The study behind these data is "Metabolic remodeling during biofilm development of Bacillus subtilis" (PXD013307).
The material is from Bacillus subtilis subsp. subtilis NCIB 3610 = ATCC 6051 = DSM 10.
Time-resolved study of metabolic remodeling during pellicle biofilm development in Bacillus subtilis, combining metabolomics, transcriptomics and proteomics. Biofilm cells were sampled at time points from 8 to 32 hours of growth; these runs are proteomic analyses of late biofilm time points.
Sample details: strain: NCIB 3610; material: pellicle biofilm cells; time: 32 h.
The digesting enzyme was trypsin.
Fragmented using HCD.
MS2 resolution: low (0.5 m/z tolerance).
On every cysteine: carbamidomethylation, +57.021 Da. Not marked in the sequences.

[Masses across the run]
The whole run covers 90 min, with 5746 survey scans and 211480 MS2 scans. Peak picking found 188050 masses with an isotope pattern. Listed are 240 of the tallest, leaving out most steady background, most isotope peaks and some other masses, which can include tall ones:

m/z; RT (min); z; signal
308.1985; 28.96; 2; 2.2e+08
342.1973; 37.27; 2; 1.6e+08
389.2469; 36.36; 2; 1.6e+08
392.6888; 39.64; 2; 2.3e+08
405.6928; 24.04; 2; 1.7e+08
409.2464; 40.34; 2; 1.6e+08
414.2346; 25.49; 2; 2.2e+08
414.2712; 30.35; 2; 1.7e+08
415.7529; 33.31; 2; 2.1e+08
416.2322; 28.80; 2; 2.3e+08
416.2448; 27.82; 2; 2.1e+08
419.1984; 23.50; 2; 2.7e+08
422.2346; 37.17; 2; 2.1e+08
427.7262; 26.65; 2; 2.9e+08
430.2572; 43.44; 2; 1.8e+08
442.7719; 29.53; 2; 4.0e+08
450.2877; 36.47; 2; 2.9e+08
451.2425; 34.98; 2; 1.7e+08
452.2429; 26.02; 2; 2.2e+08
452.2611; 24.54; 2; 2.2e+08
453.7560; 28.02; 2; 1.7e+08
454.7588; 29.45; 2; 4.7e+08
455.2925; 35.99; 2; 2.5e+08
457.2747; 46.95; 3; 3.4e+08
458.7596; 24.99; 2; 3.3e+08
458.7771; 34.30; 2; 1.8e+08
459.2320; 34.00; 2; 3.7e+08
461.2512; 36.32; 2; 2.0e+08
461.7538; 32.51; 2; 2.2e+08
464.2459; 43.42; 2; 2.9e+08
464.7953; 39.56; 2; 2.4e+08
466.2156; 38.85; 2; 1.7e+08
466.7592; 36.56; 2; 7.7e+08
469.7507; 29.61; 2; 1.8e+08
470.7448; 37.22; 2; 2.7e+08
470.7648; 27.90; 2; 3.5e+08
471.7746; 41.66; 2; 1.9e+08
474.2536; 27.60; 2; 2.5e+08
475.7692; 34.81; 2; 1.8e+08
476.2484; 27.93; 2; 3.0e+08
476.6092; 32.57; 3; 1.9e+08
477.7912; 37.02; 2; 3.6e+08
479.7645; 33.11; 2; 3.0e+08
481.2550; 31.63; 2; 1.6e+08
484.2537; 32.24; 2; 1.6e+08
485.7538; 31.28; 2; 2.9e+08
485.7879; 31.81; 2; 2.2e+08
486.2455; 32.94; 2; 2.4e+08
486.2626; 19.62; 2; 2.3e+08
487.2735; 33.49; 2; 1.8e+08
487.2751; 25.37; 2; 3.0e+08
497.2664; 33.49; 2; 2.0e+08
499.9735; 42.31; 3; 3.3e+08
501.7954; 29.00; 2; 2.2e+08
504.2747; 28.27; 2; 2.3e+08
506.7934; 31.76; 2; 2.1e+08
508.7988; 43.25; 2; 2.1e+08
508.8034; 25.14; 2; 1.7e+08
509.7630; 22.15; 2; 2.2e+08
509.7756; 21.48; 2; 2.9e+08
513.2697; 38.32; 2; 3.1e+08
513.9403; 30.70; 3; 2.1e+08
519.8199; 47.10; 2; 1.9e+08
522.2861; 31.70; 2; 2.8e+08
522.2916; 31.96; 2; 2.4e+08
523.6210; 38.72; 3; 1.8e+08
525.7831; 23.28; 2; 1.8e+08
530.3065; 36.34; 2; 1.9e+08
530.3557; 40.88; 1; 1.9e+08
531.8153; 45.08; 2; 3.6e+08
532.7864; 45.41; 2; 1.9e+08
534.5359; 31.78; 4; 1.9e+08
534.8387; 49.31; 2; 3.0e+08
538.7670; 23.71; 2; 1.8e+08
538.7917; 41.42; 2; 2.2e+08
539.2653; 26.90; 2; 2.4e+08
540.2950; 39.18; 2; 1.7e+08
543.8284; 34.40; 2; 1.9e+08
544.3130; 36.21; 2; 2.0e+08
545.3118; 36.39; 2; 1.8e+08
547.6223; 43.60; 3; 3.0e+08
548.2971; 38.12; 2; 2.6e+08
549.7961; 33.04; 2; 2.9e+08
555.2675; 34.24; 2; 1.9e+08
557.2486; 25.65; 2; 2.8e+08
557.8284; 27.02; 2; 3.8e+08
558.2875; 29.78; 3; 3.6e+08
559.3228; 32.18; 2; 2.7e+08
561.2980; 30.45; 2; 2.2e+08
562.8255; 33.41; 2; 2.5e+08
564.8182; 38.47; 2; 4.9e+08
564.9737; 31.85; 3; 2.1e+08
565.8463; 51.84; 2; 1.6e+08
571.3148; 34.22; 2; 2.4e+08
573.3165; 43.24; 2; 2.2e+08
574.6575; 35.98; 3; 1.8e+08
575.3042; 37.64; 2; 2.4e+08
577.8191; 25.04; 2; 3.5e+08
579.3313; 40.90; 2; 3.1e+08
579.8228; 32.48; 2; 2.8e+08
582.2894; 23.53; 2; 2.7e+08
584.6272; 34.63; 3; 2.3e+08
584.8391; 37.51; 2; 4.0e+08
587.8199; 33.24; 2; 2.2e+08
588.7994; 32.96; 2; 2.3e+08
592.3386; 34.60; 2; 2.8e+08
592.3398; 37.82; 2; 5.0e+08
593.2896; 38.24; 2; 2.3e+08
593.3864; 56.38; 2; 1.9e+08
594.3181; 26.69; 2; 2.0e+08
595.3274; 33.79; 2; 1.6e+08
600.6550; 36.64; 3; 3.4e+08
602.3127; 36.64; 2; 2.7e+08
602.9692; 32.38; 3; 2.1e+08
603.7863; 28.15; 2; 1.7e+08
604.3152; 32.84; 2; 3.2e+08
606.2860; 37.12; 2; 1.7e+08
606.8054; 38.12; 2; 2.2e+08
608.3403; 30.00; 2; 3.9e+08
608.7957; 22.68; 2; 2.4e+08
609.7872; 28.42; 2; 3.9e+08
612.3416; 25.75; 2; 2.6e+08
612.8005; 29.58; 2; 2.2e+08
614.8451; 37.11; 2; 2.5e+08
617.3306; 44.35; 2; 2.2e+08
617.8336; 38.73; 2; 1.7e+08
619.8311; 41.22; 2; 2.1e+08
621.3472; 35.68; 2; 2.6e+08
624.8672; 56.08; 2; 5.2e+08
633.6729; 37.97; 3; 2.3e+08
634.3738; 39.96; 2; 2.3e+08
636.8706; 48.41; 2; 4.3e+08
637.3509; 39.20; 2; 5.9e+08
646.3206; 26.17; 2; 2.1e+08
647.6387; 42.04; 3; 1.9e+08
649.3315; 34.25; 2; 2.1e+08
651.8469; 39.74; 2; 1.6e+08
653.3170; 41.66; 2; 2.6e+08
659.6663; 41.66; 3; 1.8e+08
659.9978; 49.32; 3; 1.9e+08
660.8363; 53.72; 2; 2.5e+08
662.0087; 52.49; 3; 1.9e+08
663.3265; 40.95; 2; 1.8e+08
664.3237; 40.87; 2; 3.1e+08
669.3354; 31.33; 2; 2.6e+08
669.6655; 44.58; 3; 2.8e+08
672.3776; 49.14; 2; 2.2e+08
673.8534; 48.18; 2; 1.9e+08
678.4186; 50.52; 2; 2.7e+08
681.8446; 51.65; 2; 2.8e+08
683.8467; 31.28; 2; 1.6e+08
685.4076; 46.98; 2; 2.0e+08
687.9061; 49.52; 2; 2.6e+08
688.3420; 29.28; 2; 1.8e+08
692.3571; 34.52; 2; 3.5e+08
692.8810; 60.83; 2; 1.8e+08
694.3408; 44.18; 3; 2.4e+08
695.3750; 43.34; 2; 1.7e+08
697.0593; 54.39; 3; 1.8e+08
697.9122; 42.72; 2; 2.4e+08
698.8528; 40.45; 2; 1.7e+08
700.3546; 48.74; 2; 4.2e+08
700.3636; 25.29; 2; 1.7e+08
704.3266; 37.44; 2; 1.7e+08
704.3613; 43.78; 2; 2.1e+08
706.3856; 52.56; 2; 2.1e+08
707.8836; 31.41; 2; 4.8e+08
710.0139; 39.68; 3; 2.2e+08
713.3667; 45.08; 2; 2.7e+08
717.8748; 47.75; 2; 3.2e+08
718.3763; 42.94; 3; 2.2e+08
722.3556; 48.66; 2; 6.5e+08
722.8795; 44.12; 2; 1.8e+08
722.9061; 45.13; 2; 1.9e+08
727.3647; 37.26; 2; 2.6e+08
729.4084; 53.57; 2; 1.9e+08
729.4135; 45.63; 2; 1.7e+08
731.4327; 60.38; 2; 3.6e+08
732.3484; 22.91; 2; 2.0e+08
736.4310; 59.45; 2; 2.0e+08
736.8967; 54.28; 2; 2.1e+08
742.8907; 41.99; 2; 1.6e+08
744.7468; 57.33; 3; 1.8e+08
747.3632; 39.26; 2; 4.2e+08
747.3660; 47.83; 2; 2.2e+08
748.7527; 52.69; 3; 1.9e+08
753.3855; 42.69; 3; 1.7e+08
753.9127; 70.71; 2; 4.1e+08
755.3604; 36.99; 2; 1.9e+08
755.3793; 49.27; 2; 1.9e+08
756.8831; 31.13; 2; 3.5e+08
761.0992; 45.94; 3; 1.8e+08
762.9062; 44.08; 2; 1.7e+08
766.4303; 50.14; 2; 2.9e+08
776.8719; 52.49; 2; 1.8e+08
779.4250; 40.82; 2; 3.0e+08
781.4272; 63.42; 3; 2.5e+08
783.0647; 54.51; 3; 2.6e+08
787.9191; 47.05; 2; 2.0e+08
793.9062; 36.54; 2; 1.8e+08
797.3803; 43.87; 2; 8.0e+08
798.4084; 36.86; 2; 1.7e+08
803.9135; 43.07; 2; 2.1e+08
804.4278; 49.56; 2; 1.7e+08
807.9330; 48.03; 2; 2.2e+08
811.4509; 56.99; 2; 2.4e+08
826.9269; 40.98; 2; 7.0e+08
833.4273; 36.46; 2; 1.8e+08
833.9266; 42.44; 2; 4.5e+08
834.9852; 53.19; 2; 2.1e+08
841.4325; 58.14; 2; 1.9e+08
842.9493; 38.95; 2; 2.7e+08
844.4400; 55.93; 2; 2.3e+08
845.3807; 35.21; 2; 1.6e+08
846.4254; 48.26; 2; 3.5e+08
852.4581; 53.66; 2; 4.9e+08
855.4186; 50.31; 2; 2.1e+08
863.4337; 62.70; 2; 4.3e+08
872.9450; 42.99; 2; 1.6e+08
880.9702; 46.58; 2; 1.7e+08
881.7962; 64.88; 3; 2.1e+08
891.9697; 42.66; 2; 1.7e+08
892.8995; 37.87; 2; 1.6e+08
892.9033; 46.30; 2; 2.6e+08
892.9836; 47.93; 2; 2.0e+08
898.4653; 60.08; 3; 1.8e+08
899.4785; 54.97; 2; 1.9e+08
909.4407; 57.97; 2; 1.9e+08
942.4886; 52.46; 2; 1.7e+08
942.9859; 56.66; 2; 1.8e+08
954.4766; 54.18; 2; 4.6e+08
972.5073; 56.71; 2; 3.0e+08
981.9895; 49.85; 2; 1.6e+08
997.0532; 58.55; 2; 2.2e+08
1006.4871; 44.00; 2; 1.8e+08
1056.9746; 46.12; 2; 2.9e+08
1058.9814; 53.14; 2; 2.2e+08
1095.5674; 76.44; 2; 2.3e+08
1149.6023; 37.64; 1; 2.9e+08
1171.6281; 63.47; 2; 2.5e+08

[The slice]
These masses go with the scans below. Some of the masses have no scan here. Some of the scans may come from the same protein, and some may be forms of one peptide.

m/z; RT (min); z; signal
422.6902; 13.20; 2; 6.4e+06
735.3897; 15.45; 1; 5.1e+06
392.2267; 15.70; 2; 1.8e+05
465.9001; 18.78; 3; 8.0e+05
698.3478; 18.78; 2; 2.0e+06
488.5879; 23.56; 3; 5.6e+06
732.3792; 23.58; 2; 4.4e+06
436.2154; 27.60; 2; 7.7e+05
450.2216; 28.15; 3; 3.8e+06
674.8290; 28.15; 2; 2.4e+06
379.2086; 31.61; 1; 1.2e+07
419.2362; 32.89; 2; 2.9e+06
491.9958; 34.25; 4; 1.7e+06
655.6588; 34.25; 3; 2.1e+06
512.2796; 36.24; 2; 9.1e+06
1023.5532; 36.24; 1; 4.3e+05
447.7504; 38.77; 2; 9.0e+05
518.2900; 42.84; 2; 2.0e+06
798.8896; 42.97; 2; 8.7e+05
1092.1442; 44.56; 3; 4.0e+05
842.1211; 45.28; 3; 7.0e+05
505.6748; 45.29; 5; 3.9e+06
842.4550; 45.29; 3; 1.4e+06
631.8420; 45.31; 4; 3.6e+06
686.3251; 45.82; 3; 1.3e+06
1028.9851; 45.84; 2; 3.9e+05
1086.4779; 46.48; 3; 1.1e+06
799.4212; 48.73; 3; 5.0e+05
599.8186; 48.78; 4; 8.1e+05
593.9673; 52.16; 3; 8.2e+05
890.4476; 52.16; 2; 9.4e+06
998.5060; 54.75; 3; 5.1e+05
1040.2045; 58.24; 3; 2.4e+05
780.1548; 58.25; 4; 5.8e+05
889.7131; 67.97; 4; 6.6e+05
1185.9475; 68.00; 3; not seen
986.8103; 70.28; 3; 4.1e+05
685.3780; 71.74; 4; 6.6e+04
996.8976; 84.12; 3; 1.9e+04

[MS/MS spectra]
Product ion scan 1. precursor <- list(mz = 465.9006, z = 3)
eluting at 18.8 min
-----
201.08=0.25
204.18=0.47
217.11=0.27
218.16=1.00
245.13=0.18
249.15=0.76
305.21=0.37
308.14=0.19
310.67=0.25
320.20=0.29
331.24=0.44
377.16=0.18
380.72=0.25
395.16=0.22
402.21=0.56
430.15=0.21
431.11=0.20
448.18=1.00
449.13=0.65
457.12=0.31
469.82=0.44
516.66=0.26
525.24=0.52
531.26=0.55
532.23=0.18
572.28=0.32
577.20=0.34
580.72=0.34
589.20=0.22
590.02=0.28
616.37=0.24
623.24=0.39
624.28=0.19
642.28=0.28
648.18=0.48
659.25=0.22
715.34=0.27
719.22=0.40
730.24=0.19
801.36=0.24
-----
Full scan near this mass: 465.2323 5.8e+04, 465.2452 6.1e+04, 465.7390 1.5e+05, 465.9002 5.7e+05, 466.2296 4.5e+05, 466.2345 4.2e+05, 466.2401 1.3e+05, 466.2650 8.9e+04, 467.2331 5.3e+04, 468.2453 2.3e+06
Hits:
* EAEQHAAQEALAK (confidence 99%)
Matched peaks:
218.16  y2
331.24  y3
402.21  y4
531.26  y5
659.25  y6
730.24  y7
801.36  y8
469.82  y9²⁺
201.08  b2
642.28  y6-NH3
577.20  b5-H2O
616.37  b12-H2O²⁺
430.15  a4
532.23  y5+i

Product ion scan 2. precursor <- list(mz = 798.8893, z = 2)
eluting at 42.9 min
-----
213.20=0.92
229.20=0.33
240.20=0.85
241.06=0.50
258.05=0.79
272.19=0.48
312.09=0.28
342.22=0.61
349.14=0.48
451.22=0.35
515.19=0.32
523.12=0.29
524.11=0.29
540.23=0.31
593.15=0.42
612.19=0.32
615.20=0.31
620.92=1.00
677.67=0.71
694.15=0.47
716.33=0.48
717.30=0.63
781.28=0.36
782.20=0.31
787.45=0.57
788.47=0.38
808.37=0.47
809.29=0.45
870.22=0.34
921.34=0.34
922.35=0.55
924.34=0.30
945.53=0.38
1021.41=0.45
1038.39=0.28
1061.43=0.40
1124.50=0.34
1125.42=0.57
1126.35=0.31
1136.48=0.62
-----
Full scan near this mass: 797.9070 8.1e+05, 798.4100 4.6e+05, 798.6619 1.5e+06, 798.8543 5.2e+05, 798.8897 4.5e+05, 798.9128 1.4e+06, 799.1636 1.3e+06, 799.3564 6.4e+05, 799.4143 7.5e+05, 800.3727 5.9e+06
Hits:
* SNM(+15.99)LDVLNQDYIR (confidence 90%)
Matched peaks:
451.22  y3
694.15  y5
808.37  y6
921.34  y7
349.14  b3

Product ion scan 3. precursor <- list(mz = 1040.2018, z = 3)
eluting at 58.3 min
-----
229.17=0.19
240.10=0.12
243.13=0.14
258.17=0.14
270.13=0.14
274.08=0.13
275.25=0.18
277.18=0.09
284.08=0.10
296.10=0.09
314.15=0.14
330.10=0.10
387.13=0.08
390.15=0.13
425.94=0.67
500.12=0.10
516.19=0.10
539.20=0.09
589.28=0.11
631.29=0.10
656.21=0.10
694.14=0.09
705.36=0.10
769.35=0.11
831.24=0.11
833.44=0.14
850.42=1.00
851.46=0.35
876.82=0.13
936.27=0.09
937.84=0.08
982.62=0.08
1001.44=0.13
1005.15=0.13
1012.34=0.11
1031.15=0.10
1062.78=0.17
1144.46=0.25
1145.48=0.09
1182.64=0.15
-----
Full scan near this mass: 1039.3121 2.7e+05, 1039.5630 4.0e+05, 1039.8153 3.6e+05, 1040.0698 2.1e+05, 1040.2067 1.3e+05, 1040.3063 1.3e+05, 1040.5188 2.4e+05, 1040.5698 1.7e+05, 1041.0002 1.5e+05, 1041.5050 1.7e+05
Hits:
* ALEQFELYDLAQIQSPVHVFNGLDDKK as its M+1 isotope (confidence 65%)
* ALEQFELYDLAQIQSPVHVFN(+0.98)GLDDKK (confidence 20%)
Matched peaks (top candidate):
275.25  y2
390.15  y3
936.27  y8
1005.15  y18²⁺
1062.78  y19²⁺
1144.46  y20²⁺
314.15  b3
589.28  b5
831.24  b7
258.17  y2-NH3
296.10  b3-H2O

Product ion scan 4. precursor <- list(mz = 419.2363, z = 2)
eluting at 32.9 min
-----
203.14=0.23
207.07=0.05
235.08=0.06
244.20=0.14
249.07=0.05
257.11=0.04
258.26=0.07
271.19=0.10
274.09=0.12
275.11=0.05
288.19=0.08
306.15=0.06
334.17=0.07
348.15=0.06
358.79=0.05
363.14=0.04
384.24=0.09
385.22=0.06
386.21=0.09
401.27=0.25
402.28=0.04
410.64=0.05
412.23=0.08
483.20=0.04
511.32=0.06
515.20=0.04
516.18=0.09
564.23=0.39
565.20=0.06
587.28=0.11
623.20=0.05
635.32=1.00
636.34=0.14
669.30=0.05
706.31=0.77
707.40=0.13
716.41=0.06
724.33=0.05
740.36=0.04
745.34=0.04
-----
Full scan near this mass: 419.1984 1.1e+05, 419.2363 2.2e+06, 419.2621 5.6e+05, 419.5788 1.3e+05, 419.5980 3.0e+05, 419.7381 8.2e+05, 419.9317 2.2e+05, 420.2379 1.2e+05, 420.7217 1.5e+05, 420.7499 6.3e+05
Hits:
* MAAYIIR (confidence 99%)
Matched peaks:
288.19  y2
401.27  y3
564.23  y4
635.32  y5
706.31  y6
203.14  b2
274.09  b3
271.19  y2-NH3
384.24  y3-NH3
402.28  y3+i
565.20  y4+i
636.34  y5+i
707.40  y6+i

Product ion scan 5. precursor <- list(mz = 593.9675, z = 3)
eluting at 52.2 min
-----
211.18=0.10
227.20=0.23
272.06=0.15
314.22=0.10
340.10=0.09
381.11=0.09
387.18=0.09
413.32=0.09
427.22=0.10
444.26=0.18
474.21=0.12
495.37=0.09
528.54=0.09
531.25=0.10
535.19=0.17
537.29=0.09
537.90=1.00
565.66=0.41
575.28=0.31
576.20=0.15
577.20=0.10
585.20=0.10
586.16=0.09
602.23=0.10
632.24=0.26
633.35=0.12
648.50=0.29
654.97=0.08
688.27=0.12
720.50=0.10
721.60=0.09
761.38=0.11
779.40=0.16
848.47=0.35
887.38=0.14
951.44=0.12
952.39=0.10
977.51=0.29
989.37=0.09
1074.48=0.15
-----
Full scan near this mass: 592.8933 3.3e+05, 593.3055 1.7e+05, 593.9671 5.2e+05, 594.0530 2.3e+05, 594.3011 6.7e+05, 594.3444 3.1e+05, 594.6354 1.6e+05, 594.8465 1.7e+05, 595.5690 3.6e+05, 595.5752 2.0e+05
Hits:
* WLGNMVQGDFGTSIVR (confidence 99%)
Matched peaks:
387.18  y3
474.21  y4
575.28  y5
632.24  y6
779.40  y7
951.44  y9
602.23  b5
761.38  y7-H2O
531.25  y10-H2O²⁺
585.20  b5-NH3
565.66  b10-H2O²⁺
688.27  b13-H2O²⁺
272.06  a2
576.20  y5+i
633.35  y6+i

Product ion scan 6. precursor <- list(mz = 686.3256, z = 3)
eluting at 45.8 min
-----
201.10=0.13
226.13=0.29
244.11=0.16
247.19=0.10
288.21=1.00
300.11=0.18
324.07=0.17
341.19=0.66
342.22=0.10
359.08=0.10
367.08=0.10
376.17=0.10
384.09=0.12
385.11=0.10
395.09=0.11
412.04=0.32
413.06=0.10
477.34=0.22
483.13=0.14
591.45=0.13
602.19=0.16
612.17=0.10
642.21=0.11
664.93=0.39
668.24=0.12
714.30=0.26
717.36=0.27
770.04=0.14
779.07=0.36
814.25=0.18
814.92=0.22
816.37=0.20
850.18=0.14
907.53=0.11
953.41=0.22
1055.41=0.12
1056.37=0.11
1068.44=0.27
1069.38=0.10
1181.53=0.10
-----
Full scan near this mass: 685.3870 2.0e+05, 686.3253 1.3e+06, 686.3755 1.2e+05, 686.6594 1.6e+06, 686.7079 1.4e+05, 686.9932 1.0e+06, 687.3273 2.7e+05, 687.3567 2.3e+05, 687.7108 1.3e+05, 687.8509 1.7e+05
Hits:
* ENDAAEVFIDHVDQADIR (confidence 99%)
Matched peaks:
288.21  y2
602.19  y5
717.36  y6
816.37  y7
953.41  y8
477.34  y8²⁺
1068.44  y9
1181.53  y10
591.45  y10²⁺
664.93  y11²⁺
714.30  y12²⁺
779.07  y13²⁺
814.25  y14²⁺
850.18  y15²⁺
907.53  y16²⁺
244.11  b2
359.08  b3
770.04  y13-H2O²⁺
226.13  b2-H2O
341.19  b3-H2O
412.04  b4-H2O
483.13  b5-H2O
612.17  b6-H2O or b11-H2O²⁺
413.06  b4-H2O+i
1069.38  y9+i

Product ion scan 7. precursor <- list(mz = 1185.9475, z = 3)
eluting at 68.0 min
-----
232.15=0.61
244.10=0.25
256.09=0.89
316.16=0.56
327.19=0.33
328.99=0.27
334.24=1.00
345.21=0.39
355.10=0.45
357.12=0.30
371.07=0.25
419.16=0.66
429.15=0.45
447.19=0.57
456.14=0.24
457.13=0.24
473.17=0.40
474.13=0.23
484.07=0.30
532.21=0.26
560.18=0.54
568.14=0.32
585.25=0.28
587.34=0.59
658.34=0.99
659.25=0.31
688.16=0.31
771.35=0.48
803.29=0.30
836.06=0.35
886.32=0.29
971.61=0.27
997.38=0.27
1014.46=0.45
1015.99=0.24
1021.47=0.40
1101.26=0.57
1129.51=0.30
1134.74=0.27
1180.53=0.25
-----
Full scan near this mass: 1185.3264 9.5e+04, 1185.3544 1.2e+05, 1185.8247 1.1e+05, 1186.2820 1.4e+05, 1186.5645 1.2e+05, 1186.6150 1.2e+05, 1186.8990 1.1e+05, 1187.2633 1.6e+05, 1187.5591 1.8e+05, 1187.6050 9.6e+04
Hits:
* AAIVCEPSLVSLAHELSFGDLVLLGKGEEMTGGR (confidence 60%)
Matched peaks:
232.15  y2
836.06  y8
1021.47  y10
1134.74  y11
971.61  y28³⁺
1101.26  y31³⁺
256.09  b3
355.10  b4

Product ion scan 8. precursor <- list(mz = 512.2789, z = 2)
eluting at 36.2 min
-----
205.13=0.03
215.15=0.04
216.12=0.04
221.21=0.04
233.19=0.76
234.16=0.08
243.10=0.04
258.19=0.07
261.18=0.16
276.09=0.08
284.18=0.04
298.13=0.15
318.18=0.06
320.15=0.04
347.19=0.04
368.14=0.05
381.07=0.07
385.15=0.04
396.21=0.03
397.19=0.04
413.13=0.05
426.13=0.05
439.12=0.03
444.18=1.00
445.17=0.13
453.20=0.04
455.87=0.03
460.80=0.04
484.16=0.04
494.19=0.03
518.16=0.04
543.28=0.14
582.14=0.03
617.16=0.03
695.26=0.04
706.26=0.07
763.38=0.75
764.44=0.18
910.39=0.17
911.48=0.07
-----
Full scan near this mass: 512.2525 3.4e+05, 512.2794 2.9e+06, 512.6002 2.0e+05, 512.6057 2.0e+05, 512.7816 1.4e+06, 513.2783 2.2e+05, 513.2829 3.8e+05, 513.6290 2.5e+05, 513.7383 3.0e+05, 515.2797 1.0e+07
Hits:
* LFGYVPAEK (confidence 99%)
Matched peaks:
276.09  y2
347.19  y3
444.18  y4
543.28  y5
706.26  y6
763.38  y7
910.39  y8
455.87  y8²⁺
261.18  b2
318.18  b3
258.19  y2-H2O
426.13  y4-H2O
243.10  b2-H2O
233.19  a2
453.20  a4
445.17  y4+i
764.44  y7+i
911.48  y8+i

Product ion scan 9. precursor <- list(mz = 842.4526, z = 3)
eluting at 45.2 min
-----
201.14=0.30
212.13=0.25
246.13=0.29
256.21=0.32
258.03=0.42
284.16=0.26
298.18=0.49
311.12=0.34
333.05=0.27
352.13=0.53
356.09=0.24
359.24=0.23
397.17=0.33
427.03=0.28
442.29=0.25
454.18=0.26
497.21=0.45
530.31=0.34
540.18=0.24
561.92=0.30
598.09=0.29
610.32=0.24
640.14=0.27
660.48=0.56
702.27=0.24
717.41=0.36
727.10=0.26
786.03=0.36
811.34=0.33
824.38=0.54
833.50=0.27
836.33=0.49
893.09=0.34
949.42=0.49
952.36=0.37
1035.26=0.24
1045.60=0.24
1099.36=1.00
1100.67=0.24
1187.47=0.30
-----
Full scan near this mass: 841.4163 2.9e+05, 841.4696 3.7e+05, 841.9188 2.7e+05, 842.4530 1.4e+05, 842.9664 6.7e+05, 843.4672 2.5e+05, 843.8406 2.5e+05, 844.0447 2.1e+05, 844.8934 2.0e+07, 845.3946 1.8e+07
Hits: no reliable match

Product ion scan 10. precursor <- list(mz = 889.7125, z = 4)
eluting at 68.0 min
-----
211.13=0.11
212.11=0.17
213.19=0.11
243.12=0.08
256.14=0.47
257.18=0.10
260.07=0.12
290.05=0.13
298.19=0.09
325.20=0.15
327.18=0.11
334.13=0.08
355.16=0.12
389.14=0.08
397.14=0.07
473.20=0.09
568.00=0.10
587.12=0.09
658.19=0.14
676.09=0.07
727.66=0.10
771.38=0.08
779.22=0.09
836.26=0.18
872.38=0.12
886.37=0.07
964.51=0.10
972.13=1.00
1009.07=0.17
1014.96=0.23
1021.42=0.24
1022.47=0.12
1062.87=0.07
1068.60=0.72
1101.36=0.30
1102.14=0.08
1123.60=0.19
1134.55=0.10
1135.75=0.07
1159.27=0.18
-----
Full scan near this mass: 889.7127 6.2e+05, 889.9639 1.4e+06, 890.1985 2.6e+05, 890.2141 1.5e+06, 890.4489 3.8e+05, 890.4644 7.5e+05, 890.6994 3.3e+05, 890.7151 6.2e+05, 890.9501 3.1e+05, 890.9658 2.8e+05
Hits:
* AAIVCEPSLVSLAHELSFGDLVLLGKGEEMTGGR (confidence 90%)
Matched peaks:
779.22  y7
836.26  y8
964.51  y9
1021.42  y10
1134.55  y11
568.00  y11²⁺
872.38  y25³⁺
256.14  b3
355.16  b4
327.18  a4

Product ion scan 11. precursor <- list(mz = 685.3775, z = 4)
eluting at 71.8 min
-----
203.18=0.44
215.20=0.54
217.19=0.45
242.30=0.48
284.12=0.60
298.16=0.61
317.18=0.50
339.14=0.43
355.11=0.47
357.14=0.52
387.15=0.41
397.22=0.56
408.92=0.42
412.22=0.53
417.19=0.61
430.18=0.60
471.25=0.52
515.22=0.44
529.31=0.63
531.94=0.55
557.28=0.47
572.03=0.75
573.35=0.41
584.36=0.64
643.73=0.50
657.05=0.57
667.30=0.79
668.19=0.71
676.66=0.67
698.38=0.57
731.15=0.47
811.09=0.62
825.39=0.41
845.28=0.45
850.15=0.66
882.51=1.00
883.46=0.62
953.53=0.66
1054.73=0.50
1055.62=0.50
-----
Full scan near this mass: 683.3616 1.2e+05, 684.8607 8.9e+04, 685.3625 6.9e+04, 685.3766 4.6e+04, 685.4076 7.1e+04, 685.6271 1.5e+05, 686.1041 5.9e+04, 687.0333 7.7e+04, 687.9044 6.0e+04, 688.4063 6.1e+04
Hits:
* AAIVCEPSLVSLAHELSFGDLVLLGK (confidence 60%)
Matched peaks:
317.18  y3
430.18  y4
529.31  y5
850.15  y16²⁺
355.11  b4
515.22  b5

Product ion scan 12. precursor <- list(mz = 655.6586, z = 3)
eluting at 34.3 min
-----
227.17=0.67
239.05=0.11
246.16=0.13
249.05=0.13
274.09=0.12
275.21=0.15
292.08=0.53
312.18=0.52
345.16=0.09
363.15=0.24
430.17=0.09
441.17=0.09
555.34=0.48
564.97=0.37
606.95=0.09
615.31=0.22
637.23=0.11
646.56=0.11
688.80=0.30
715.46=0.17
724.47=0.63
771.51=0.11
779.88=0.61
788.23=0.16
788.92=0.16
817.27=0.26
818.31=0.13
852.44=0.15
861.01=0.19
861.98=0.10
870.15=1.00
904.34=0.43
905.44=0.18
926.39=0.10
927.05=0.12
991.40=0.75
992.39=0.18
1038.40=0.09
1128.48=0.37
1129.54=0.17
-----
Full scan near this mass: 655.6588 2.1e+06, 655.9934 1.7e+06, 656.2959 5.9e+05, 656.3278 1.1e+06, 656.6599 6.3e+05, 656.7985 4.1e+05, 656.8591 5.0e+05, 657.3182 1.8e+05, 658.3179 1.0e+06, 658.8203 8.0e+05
Hits:
* LLYQAFTHSSYVNEHR (confidence 99%)
Matched peaks:
312.18  y2
441.17  y3
555.34  y4
817.27  y6
904.34  y7
991.40  y8
1128.48  y9
564.97  y9²⁺
615.31  y10²⁺
688.80  y11²⁺
724.47  y12²⁺
788.23  y13²⁺
870.15  y14²⁺
926.39  y15²⁺
227.17  b2
637.23  y5-NH3
715.46  y12-H2O²⁺
861.01  y14-H2O²⁺
818.31  y6+i
905.44  y7+i
992.39  y8+i
1129.54  y9+i

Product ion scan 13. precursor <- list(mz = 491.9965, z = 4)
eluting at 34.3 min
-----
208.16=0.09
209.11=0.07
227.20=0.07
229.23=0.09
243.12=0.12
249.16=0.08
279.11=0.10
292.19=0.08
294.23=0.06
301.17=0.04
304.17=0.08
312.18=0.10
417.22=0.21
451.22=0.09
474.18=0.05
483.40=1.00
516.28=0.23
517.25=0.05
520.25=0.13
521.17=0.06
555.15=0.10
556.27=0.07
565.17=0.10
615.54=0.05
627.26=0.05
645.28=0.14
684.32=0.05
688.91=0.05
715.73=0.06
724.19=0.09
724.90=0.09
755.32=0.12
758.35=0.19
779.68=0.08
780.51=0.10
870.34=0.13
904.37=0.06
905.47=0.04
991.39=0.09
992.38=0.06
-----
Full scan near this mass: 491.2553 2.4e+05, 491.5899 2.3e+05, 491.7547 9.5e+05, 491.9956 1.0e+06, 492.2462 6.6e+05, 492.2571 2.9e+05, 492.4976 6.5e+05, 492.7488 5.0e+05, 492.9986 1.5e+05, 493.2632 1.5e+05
The same neutral mass as scan 12, in a different charge state and at about the same time. Shared peaks include scan 12's y4, y7, y8, y9²⁺, y10²⁺, y11²⁺, y12²⁺ and y14²⁺.
Hits:
* LLYQAFTHSSYVNEHR (confidence 99%)
Matched peaks:
312.18  y2
555.15  y4
904.37  y7
991.39  y8
565.17  y9²⁺
615.54  y10²⁺
688.91  y11²⁺
724.19  y12²⁺
483.40  y12³⁺
870.34  y14²⁺
227.20  b2
294.23  y2-H2O
905.47  y7+i
992.38  y8+i

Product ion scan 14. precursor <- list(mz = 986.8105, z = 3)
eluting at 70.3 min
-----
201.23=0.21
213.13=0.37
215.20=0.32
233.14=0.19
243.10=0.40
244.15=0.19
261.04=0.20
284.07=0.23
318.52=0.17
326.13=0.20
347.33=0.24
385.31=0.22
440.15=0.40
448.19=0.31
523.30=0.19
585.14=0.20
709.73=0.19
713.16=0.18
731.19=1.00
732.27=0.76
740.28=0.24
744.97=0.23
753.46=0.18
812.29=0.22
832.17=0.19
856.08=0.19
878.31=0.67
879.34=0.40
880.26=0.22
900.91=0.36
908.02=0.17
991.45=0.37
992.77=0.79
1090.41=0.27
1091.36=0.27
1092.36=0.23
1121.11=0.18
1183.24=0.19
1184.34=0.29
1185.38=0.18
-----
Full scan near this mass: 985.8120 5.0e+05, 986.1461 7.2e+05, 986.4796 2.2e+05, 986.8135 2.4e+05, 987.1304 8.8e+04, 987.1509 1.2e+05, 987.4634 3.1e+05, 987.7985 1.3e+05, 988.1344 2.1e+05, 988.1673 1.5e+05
Hits: no reliable match

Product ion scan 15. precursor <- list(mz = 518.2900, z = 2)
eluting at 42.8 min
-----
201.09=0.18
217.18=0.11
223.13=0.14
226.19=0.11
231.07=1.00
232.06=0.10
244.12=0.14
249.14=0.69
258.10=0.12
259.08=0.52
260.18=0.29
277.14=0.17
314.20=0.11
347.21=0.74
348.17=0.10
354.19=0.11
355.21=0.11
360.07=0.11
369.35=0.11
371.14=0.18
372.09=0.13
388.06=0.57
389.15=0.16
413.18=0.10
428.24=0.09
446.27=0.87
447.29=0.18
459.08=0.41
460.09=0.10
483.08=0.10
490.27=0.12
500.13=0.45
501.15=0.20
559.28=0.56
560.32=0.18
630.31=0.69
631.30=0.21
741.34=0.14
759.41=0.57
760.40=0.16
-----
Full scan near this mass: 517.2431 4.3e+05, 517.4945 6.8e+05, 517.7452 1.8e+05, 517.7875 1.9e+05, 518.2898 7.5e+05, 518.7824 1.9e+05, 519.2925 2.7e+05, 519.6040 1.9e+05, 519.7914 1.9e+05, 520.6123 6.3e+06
Hits:
* EFEAIVSLK (confidence 99%)
Matched peaks:
260.18  y2
347.21  y3
446.27  y4
559.28  y5
630.31  y6
759.41  y7
277.14  b2
428.24  y4-H2O
259.08  b2-H2O
388.06  b3-H2O
249.14  a2
389.15  b3-H2O+i
447.29  y4+i
560.32  y5+i
631.30  y6+i
760.40  y7+i

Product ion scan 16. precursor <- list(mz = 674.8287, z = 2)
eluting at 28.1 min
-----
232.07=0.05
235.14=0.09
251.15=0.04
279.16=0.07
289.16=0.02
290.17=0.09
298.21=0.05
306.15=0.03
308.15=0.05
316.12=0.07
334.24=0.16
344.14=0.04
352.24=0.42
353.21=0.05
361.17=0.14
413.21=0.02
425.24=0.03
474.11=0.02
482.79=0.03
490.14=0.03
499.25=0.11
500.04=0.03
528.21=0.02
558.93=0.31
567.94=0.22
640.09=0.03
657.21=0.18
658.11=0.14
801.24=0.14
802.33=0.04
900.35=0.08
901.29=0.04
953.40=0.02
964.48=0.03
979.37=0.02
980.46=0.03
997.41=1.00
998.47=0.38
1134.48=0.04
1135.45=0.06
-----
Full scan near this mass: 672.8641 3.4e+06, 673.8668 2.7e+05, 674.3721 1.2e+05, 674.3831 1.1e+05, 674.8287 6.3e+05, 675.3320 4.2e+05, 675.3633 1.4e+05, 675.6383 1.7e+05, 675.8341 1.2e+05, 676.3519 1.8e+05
Hits:
* TIHPVTCYAMR (confidence 99%)
Matched peaks:
306.15  y2
801.24  y6
900.35  y7
997.41  y8
499.25  y8²⁺
1134.48  y9
567.94  y9²⁺
352.24  b3
289.16  y2-NH3
979.37  y8-H2O
980.46  y8-NH3
558.93  y9-H2O²⁺
334.24  b3-H2O
353.21  b3+i
802.33  y6+i
901.29  y7+i
998.47  y8+i

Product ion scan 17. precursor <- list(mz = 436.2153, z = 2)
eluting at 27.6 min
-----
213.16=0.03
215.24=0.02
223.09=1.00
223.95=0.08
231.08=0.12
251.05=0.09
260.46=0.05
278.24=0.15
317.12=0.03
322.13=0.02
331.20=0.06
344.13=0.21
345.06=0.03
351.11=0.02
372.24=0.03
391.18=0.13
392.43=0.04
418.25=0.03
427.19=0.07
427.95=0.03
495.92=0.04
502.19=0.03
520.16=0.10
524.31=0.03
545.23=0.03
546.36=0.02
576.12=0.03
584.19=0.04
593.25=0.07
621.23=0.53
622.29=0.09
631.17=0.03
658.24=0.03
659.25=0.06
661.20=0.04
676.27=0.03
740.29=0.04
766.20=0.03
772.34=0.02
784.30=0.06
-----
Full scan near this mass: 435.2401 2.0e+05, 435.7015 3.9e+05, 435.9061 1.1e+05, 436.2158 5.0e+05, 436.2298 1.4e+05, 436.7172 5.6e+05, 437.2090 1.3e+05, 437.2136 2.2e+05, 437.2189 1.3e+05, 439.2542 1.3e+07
Hits:
* SYTELMK (confidence 99%)
Matched peaks:
278.24  y2
391.18  y3
520.16  y4
621.23  y5
784.30  y6
251.05  b2
502.19  y4-H2O
576.12  b5-H2O
223.09  a2
427.19  precursor-H2O²⁺
622.29  y5+i

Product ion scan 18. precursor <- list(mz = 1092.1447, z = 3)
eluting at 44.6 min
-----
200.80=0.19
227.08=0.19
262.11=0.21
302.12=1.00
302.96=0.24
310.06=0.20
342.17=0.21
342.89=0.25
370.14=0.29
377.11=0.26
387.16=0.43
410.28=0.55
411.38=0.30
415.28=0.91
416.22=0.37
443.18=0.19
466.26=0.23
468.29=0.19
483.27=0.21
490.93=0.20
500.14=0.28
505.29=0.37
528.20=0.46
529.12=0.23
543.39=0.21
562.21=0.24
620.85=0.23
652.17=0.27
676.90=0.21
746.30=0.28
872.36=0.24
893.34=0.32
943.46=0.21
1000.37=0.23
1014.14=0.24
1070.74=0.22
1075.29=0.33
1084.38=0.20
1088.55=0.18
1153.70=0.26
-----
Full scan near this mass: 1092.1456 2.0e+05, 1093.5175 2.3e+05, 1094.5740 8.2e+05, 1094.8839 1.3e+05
Hits:
* DADLLISECNFYADQDGTSAGHM(+15.99)NSLEAGR as its M+1 isotope (confidence 60%)
Matched peaks:
746.30  y7
893.34  y8
302.12  b3
415.28  b4
528.20  b5
872.36  y17-H2O²⁺ or y24-H2O³⁺

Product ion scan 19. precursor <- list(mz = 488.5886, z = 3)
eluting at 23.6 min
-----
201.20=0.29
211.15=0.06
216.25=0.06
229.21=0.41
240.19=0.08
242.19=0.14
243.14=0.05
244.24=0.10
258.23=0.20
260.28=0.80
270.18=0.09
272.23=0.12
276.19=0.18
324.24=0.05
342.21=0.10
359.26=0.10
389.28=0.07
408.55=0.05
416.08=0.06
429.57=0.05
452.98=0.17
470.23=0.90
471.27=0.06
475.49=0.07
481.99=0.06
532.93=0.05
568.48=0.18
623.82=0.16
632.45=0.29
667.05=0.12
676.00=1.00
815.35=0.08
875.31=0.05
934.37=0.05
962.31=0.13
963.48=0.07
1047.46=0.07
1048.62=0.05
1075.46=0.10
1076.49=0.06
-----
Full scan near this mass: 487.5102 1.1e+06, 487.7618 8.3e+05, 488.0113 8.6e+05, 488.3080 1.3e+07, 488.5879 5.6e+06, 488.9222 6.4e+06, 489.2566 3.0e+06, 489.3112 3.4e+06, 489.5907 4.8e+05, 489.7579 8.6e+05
Hits:
* ISQADREQFIEK (confidence 99%)
Matched peaks:
276.19  y2
389.28  y3
475.49  y7²⁺
532.93  y8²⁺
568.48  y9²⁺
632.45  y10²⁺
676.00  y11²⁺
201.20  b2
1075.46  b9
667.05  y11-H2O²⁺
258.23  y2-H2O or b5²⁺
1076.49  b9+i

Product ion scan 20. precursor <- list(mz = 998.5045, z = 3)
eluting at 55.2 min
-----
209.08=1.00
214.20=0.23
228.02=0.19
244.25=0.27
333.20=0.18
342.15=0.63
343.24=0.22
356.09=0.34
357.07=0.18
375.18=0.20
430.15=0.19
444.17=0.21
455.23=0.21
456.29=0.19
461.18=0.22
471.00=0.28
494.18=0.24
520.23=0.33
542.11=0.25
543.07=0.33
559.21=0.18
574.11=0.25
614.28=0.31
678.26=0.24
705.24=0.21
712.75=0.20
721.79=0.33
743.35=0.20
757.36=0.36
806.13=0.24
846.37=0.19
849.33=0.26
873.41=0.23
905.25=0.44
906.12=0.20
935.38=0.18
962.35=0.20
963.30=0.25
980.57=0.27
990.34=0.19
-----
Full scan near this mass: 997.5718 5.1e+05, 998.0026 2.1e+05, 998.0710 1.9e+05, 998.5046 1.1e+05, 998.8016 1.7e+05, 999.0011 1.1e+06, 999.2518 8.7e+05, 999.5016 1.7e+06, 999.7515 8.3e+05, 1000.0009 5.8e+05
Hits: not identified

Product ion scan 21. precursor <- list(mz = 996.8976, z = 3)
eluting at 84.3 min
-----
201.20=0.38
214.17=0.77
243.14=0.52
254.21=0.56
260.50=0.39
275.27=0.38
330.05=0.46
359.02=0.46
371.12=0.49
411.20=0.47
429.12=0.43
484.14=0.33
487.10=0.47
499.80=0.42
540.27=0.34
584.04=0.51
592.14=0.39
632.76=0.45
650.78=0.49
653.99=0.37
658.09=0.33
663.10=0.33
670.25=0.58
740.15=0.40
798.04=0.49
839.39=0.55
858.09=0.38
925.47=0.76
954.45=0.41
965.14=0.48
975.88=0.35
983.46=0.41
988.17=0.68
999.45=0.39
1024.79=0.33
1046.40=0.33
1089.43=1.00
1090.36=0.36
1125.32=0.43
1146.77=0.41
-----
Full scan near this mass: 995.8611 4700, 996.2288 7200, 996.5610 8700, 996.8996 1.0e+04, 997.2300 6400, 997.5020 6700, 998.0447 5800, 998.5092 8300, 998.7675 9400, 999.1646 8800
Hits: unknown

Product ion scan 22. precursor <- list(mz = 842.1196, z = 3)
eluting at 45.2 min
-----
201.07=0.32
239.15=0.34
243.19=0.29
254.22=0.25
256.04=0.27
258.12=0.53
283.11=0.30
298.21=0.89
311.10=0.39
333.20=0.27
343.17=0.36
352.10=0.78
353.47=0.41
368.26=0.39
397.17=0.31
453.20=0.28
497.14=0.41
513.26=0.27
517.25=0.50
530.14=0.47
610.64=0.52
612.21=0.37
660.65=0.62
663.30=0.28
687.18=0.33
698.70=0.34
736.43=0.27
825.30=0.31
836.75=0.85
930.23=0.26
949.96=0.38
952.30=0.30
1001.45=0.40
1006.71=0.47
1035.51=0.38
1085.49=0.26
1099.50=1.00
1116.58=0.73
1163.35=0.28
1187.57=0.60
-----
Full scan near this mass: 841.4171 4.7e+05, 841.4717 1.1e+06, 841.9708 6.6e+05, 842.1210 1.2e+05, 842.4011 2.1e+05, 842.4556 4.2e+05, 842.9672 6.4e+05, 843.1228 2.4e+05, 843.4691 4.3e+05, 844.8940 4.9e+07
Hits:
* EAGAGELLLTHLPHFGVHDNLRK (confidence 90%)
Matched peaks:
530.14  y4
1085.49  y9
660.65  y11²⁺
201.07  b2
258.12  b3
513.26  y4-NH3
311.10  b4-H2O

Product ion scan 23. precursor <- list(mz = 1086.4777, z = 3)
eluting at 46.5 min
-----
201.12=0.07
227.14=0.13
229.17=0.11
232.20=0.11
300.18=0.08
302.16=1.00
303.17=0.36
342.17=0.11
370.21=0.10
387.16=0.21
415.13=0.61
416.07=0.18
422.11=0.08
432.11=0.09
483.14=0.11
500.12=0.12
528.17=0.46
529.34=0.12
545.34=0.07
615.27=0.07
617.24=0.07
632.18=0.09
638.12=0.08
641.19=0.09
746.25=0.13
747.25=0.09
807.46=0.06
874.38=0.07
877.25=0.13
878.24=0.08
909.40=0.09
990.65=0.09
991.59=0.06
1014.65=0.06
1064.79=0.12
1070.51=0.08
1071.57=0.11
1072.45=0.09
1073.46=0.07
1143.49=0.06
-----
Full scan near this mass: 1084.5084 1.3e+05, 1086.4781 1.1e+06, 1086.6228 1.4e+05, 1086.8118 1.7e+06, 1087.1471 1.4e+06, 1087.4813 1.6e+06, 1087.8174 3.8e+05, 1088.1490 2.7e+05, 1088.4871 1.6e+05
Hits:
* DADLLISECNFYADQDGTSAGHMNSLEAGR (confidence 99%)
Matched peaks:
232.20  y2
432.11  y4
545.34  y5
632.18  y6
746.25  y7
877.25  y8
1071.57  y10
990.65  y19²⁺
302.16  b3
415.13  b4
528.17  b5
641.19  b6
387.16  a4
416.07  b4+i
529.34  b5+i
878.24  y8+i
1072.45  y10+i

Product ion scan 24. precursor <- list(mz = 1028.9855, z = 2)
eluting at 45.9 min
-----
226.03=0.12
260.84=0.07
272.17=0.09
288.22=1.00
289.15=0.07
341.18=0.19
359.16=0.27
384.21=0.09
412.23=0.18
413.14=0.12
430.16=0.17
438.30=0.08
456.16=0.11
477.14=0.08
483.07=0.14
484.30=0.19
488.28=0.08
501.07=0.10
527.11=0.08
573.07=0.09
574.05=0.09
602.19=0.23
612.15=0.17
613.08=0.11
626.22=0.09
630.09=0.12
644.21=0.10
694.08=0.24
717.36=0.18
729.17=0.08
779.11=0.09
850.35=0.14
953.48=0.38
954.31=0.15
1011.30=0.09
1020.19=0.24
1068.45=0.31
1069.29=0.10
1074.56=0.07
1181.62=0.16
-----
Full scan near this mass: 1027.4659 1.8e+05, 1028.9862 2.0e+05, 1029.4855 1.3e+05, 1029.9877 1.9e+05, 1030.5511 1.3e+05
Same neutral mass as scan 6, in a different charge state and at about the same time. Shared peaks include that scan's b3, y2, y6, y8, y9, y10 and y13²⁺.
Hits:
* ENDAAEVFIDHVDQADIR (confidence 99%)
Matched peaks:
288.22  y2
717.36  y6
953.48  y8
1068.45  y9
1181.62  y10
779.11  y13²⁺
359.16  b3
430.16  b4
501.07  b5
630.09  b6
729.17  b7
456.16  y4-H2O
226.03  b2-H2O
341.18  b3-H2O
412.23  b4-H2O
484.30  b5-NH3
612.15  b6-H2O
602.19  a6 or y5
1020.19  precursor-H2O²⁺
954.31  y8+i
1069.29  y9+i

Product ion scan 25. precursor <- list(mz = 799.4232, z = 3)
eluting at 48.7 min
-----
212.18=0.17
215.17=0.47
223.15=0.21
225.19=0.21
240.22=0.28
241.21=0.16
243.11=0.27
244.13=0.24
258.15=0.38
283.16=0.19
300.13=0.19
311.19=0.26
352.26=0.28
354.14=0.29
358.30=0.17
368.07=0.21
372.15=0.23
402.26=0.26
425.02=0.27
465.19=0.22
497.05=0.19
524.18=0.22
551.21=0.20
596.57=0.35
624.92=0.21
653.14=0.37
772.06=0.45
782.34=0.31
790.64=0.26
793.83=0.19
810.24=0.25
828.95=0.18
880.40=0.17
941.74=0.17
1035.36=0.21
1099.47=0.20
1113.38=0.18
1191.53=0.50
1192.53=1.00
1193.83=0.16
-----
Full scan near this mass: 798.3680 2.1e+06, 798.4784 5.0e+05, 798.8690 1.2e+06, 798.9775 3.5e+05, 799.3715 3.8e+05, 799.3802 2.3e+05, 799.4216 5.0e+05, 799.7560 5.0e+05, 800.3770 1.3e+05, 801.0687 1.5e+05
Relative to scan 22, this peptide measures about 128.09 Da lighter. Recurring here: scan 22's b3. Moved by the same mass, divided by the ion's charge: scan 22's y4 to 402.26 (y3 here), y11²⁺ to 596.57 (y10²⁺ here).
Hits:
* EAGAGELLLTHLPHFGVHDNLR (confidence 90%)
Matched peaks:
402.26  y3
810.24  y7
1191.53  y10
596.57  y10²⁺
653.14  y11²⁺
772.06  y13²⁺
941.74  y16²⁺
258.15  b3
240.22  b3-H2O
311.19  b4-H2O
368.07  b5-H2O
497.05  b6-H2O

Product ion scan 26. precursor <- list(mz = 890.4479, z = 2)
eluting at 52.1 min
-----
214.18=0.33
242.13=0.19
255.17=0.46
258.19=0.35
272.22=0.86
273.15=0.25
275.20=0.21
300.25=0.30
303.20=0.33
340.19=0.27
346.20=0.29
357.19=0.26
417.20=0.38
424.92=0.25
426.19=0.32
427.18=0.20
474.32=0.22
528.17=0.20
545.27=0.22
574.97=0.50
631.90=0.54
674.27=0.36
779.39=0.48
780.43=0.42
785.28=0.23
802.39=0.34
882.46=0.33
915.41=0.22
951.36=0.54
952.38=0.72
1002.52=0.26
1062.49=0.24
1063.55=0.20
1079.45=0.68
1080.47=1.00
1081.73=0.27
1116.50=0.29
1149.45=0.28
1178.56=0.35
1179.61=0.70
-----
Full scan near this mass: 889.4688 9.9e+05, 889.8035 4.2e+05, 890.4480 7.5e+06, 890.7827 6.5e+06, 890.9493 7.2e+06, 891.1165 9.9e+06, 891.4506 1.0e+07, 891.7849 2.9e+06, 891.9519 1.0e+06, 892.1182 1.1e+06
The same neutral mass as scan 5, at another charge and at about the same time. Shared peaks include that scan's y4, y7 and y9.
Hits:
* WLGNMVQGDFGTSIVR (confidence 99%)
Matched peaks:
474.32  y4
779.39  y7
951.36  y9
1079.45  y10
1178.56  y11
300.25  b2
357.19  b3
1062.49  y10-NH3
272.22  a2
1063.55  y10-NH3+i

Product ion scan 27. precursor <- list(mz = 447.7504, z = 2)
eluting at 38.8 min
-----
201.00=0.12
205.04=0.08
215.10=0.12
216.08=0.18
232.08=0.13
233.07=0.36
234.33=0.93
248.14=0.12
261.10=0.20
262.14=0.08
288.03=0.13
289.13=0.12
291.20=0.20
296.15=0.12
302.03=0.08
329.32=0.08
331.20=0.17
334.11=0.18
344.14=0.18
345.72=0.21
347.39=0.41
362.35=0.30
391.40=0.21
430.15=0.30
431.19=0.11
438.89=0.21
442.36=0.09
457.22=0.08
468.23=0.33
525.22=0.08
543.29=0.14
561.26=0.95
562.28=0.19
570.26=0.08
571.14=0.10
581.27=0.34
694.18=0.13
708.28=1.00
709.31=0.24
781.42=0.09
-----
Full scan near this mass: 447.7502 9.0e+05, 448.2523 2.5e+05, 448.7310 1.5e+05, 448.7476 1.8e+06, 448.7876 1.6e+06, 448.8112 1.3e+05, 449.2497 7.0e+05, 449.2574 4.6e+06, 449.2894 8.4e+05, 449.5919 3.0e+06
Hits:
* DAFLTLSK (confidence 90%)
Matched peaks:
234.33  y2
347.39  y3
561.26  y5
708.28  y6
334.11  b3
329.32  y3-H2O
543.29  y5-H2O
438.89  precursor-H2O²⁺
562.28  y5+i
709.31  y6+i

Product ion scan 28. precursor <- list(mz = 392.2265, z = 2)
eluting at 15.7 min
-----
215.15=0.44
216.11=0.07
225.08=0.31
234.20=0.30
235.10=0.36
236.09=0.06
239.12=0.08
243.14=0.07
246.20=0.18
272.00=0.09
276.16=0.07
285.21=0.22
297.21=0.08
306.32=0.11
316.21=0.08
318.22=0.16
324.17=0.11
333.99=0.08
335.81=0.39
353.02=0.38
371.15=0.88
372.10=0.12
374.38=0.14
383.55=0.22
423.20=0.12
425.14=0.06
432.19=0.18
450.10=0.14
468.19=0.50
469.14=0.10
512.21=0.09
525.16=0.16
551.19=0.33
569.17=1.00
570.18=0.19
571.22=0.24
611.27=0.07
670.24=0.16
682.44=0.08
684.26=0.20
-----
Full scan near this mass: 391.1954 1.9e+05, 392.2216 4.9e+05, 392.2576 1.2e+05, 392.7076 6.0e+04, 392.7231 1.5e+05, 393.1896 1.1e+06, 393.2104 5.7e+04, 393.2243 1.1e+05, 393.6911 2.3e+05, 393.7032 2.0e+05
Hits: none found

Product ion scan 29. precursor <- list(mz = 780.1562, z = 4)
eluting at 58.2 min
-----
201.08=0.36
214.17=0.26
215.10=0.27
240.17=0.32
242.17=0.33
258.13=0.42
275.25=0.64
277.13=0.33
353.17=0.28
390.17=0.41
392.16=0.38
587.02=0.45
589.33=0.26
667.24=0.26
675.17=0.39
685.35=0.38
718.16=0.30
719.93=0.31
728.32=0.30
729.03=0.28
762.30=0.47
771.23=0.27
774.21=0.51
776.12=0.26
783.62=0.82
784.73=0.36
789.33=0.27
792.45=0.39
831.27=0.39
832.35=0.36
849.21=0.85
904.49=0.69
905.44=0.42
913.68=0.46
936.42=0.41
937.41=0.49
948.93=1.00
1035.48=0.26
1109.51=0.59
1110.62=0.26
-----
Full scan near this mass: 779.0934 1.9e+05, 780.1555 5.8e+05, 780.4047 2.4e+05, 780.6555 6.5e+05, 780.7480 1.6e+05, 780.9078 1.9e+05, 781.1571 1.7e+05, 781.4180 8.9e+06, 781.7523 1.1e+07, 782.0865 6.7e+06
Hits:
* ALEQFELYDLAQIQSPVHVFNGLDDKK (confidence 98%)
Matched peaks:
275.25  y2
390.17  y3
675.17  y6
789.33  y7
936.42  y8
1035.48  y9
728.32  y13²⁺
792.45  y14²⁺
849.21  y15²⁺
948.93  y17²⁺
589.33  b5
718.16  b6
831.27  b7
1109.51  b9
771.23  y7-H2O
1110.62  b9+i

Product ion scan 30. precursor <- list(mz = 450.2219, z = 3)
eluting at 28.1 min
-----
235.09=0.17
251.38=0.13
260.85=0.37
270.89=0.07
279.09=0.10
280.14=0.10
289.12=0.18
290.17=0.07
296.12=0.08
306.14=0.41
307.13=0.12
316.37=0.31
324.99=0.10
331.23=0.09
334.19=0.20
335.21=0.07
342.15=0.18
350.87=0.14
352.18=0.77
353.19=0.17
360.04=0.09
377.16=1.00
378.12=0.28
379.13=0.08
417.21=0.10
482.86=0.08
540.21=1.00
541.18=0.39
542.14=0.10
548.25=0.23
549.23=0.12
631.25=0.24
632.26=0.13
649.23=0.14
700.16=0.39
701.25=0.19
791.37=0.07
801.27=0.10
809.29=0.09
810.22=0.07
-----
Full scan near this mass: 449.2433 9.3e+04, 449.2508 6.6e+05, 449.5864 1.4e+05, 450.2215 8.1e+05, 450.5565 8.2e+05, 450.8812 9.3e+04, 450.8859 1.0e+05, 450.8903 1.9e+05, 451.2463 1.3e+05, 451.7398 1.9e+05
The same neutral mass as scan 16, at another charge and at about the same time. Recurring here: scan 16's b3, y2 and y6.
Hits:
* TIHPVTCYAMR (confidence 99%)
Matched peaks:
306.14  y2
377.16  y3
540.21  y4
270.89  y4²⁺
700.16  y5
350.87  y5²⁺
801.27  y6
352.18  b3
548.25  b5
649.23  b6
809.29  b7
289.12  y2-NH3
334.19  b3-H2O
316.37  b6-H2O²⁺
791.37  b7-H2O
353.19  b3+i
378.12  y3+i
541.18  y4+i
701.25  y5+i

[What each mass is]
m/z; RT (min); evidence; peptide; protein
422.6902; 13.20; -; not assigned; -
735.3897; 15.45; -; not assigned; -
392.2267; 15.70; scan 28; not assigned; -
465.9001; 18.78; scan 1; EAEQHAAQEALAK; rnc
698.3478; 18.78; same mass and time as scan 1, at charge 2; EAEQHAAQEALAK; rnc
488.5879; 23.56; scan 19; ISQADREQFIEK; appB
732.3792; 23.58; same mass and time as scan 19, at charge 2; ISQADREQFIEK; appB
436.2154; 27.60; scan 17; SYTELMK; yhzC
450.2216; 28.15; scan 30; TIHPVTCYAMR; yhfI
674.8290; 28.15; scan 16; TIHPVTCYAMR; yhfI
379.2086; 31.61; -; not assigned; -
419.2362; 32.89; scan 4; MAAYIIR; appB
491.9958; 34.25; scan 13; LLYQAFTHSSYVNEHR; rnc
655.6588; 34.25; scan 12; LLYQAFTHSSYVNEHR; rnc
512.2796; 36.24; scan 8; LFGYVPAEK; yhfI
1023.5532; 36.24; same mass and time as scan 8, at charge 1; LFGYVPAEK; yhfI
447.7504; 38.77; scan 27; DAFLTLSK; yhzC
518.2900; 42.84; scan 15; EFEAIVSLK; rnc
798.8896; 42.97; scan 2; SNM(+15.99)LDVLNQDYIR; appB
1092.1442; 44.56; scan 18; DADLLISECNFYADQDGTSAGHM(+15.99)NSLEAGR as its M+1 isotope (uncertain); yhfI, if the peptide is right
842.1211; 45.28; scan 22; EAGAGELLLTHLPHFGVHDNLRK; yhfI
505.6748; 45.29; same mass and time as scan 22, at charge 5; EAGAGELLLTHLPHFGVHDNLRK; yhfI
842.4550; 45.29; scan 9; not assigned; -
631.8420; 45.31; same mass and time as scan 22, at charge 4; EAGAGELLLTHLPHFGVHDNLRK; yhfI
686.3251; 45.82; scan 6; ENDAAEVFIDHVDQADIR; yhcB
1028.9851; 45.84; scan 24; ENDAAEVFIDHVDQADIR; yhcB
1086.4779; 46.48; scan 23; DADLLISECNFYADQDGTSAGHMNSLEAGR; yhfI
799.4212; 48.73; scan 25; EAGAGELLLTHLPHFGVHDNLR; yhfI
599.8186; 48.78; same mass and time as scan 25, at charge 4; EAGAGELLLTHLPHFGVHDNLR; yhfI
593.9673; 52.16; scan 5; WLGNMVQGDFGTSIVR; appB
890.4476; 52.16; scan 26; WLGNMVQGDFGTSIVR; appB
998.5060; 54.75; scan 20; not assigned; -
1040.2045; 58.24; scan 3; ALEQFELYDLAQIQSPVHVFNGLDDKK as its M+1 isotope (uncertain); srfAD
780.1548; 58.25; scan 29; ALEQFELYDLAQIQSPVHVFNGLDDKK; srfAD
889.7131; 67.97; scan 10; AAIVCEPSLVSLAHELSFGDLVLLGKGEEMTGGR; rnc
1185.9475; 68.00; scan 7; AAIVCEPSLVSLAHELSFGDLVLLGKGEEMTGGR (uncertain); rnc, if the peptide is right
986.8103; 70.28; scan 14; not assigned; -
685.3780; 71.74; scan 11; AAIVCEPSLVSLAHELSFGDLVLLGK (uncertain); rnc, if the peptide is right
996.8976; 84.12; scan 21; not assigned; -

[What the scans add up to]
- Scans 1, 10, 12, 13 and 15: 4 peptides of Ribonuclease 3 (rnc, P51833). These scans cover residues 36-51, 94-127, 207-215 and 229-241 of its 249 residues. Scans 7 and 11 may belong here too.
- Scans 2, 4, 5, 19 and 26: 4 peptides of Oligopeptide transport system permease protein AppB (appB, P42062). These scans cover residues 1-7, 43-54, 68-83 and 205-217 of its 316 residues.
- Scans 8, 16, 22, 23, 25 and 30: 5 peptides of Probable metallo-hydrolase YhfI (yhfI, O07607). These scans cover residues 43-51, 132-142, 168-197 and 201-223 of its 244 residues. Scan 18 may belong here too.
- Scans 17 and 27: 2 peptides of Uncharacterized protein YhzC (yhzC, O31594). These scans cover residues 6-12 and 61-68 of its 77 residues.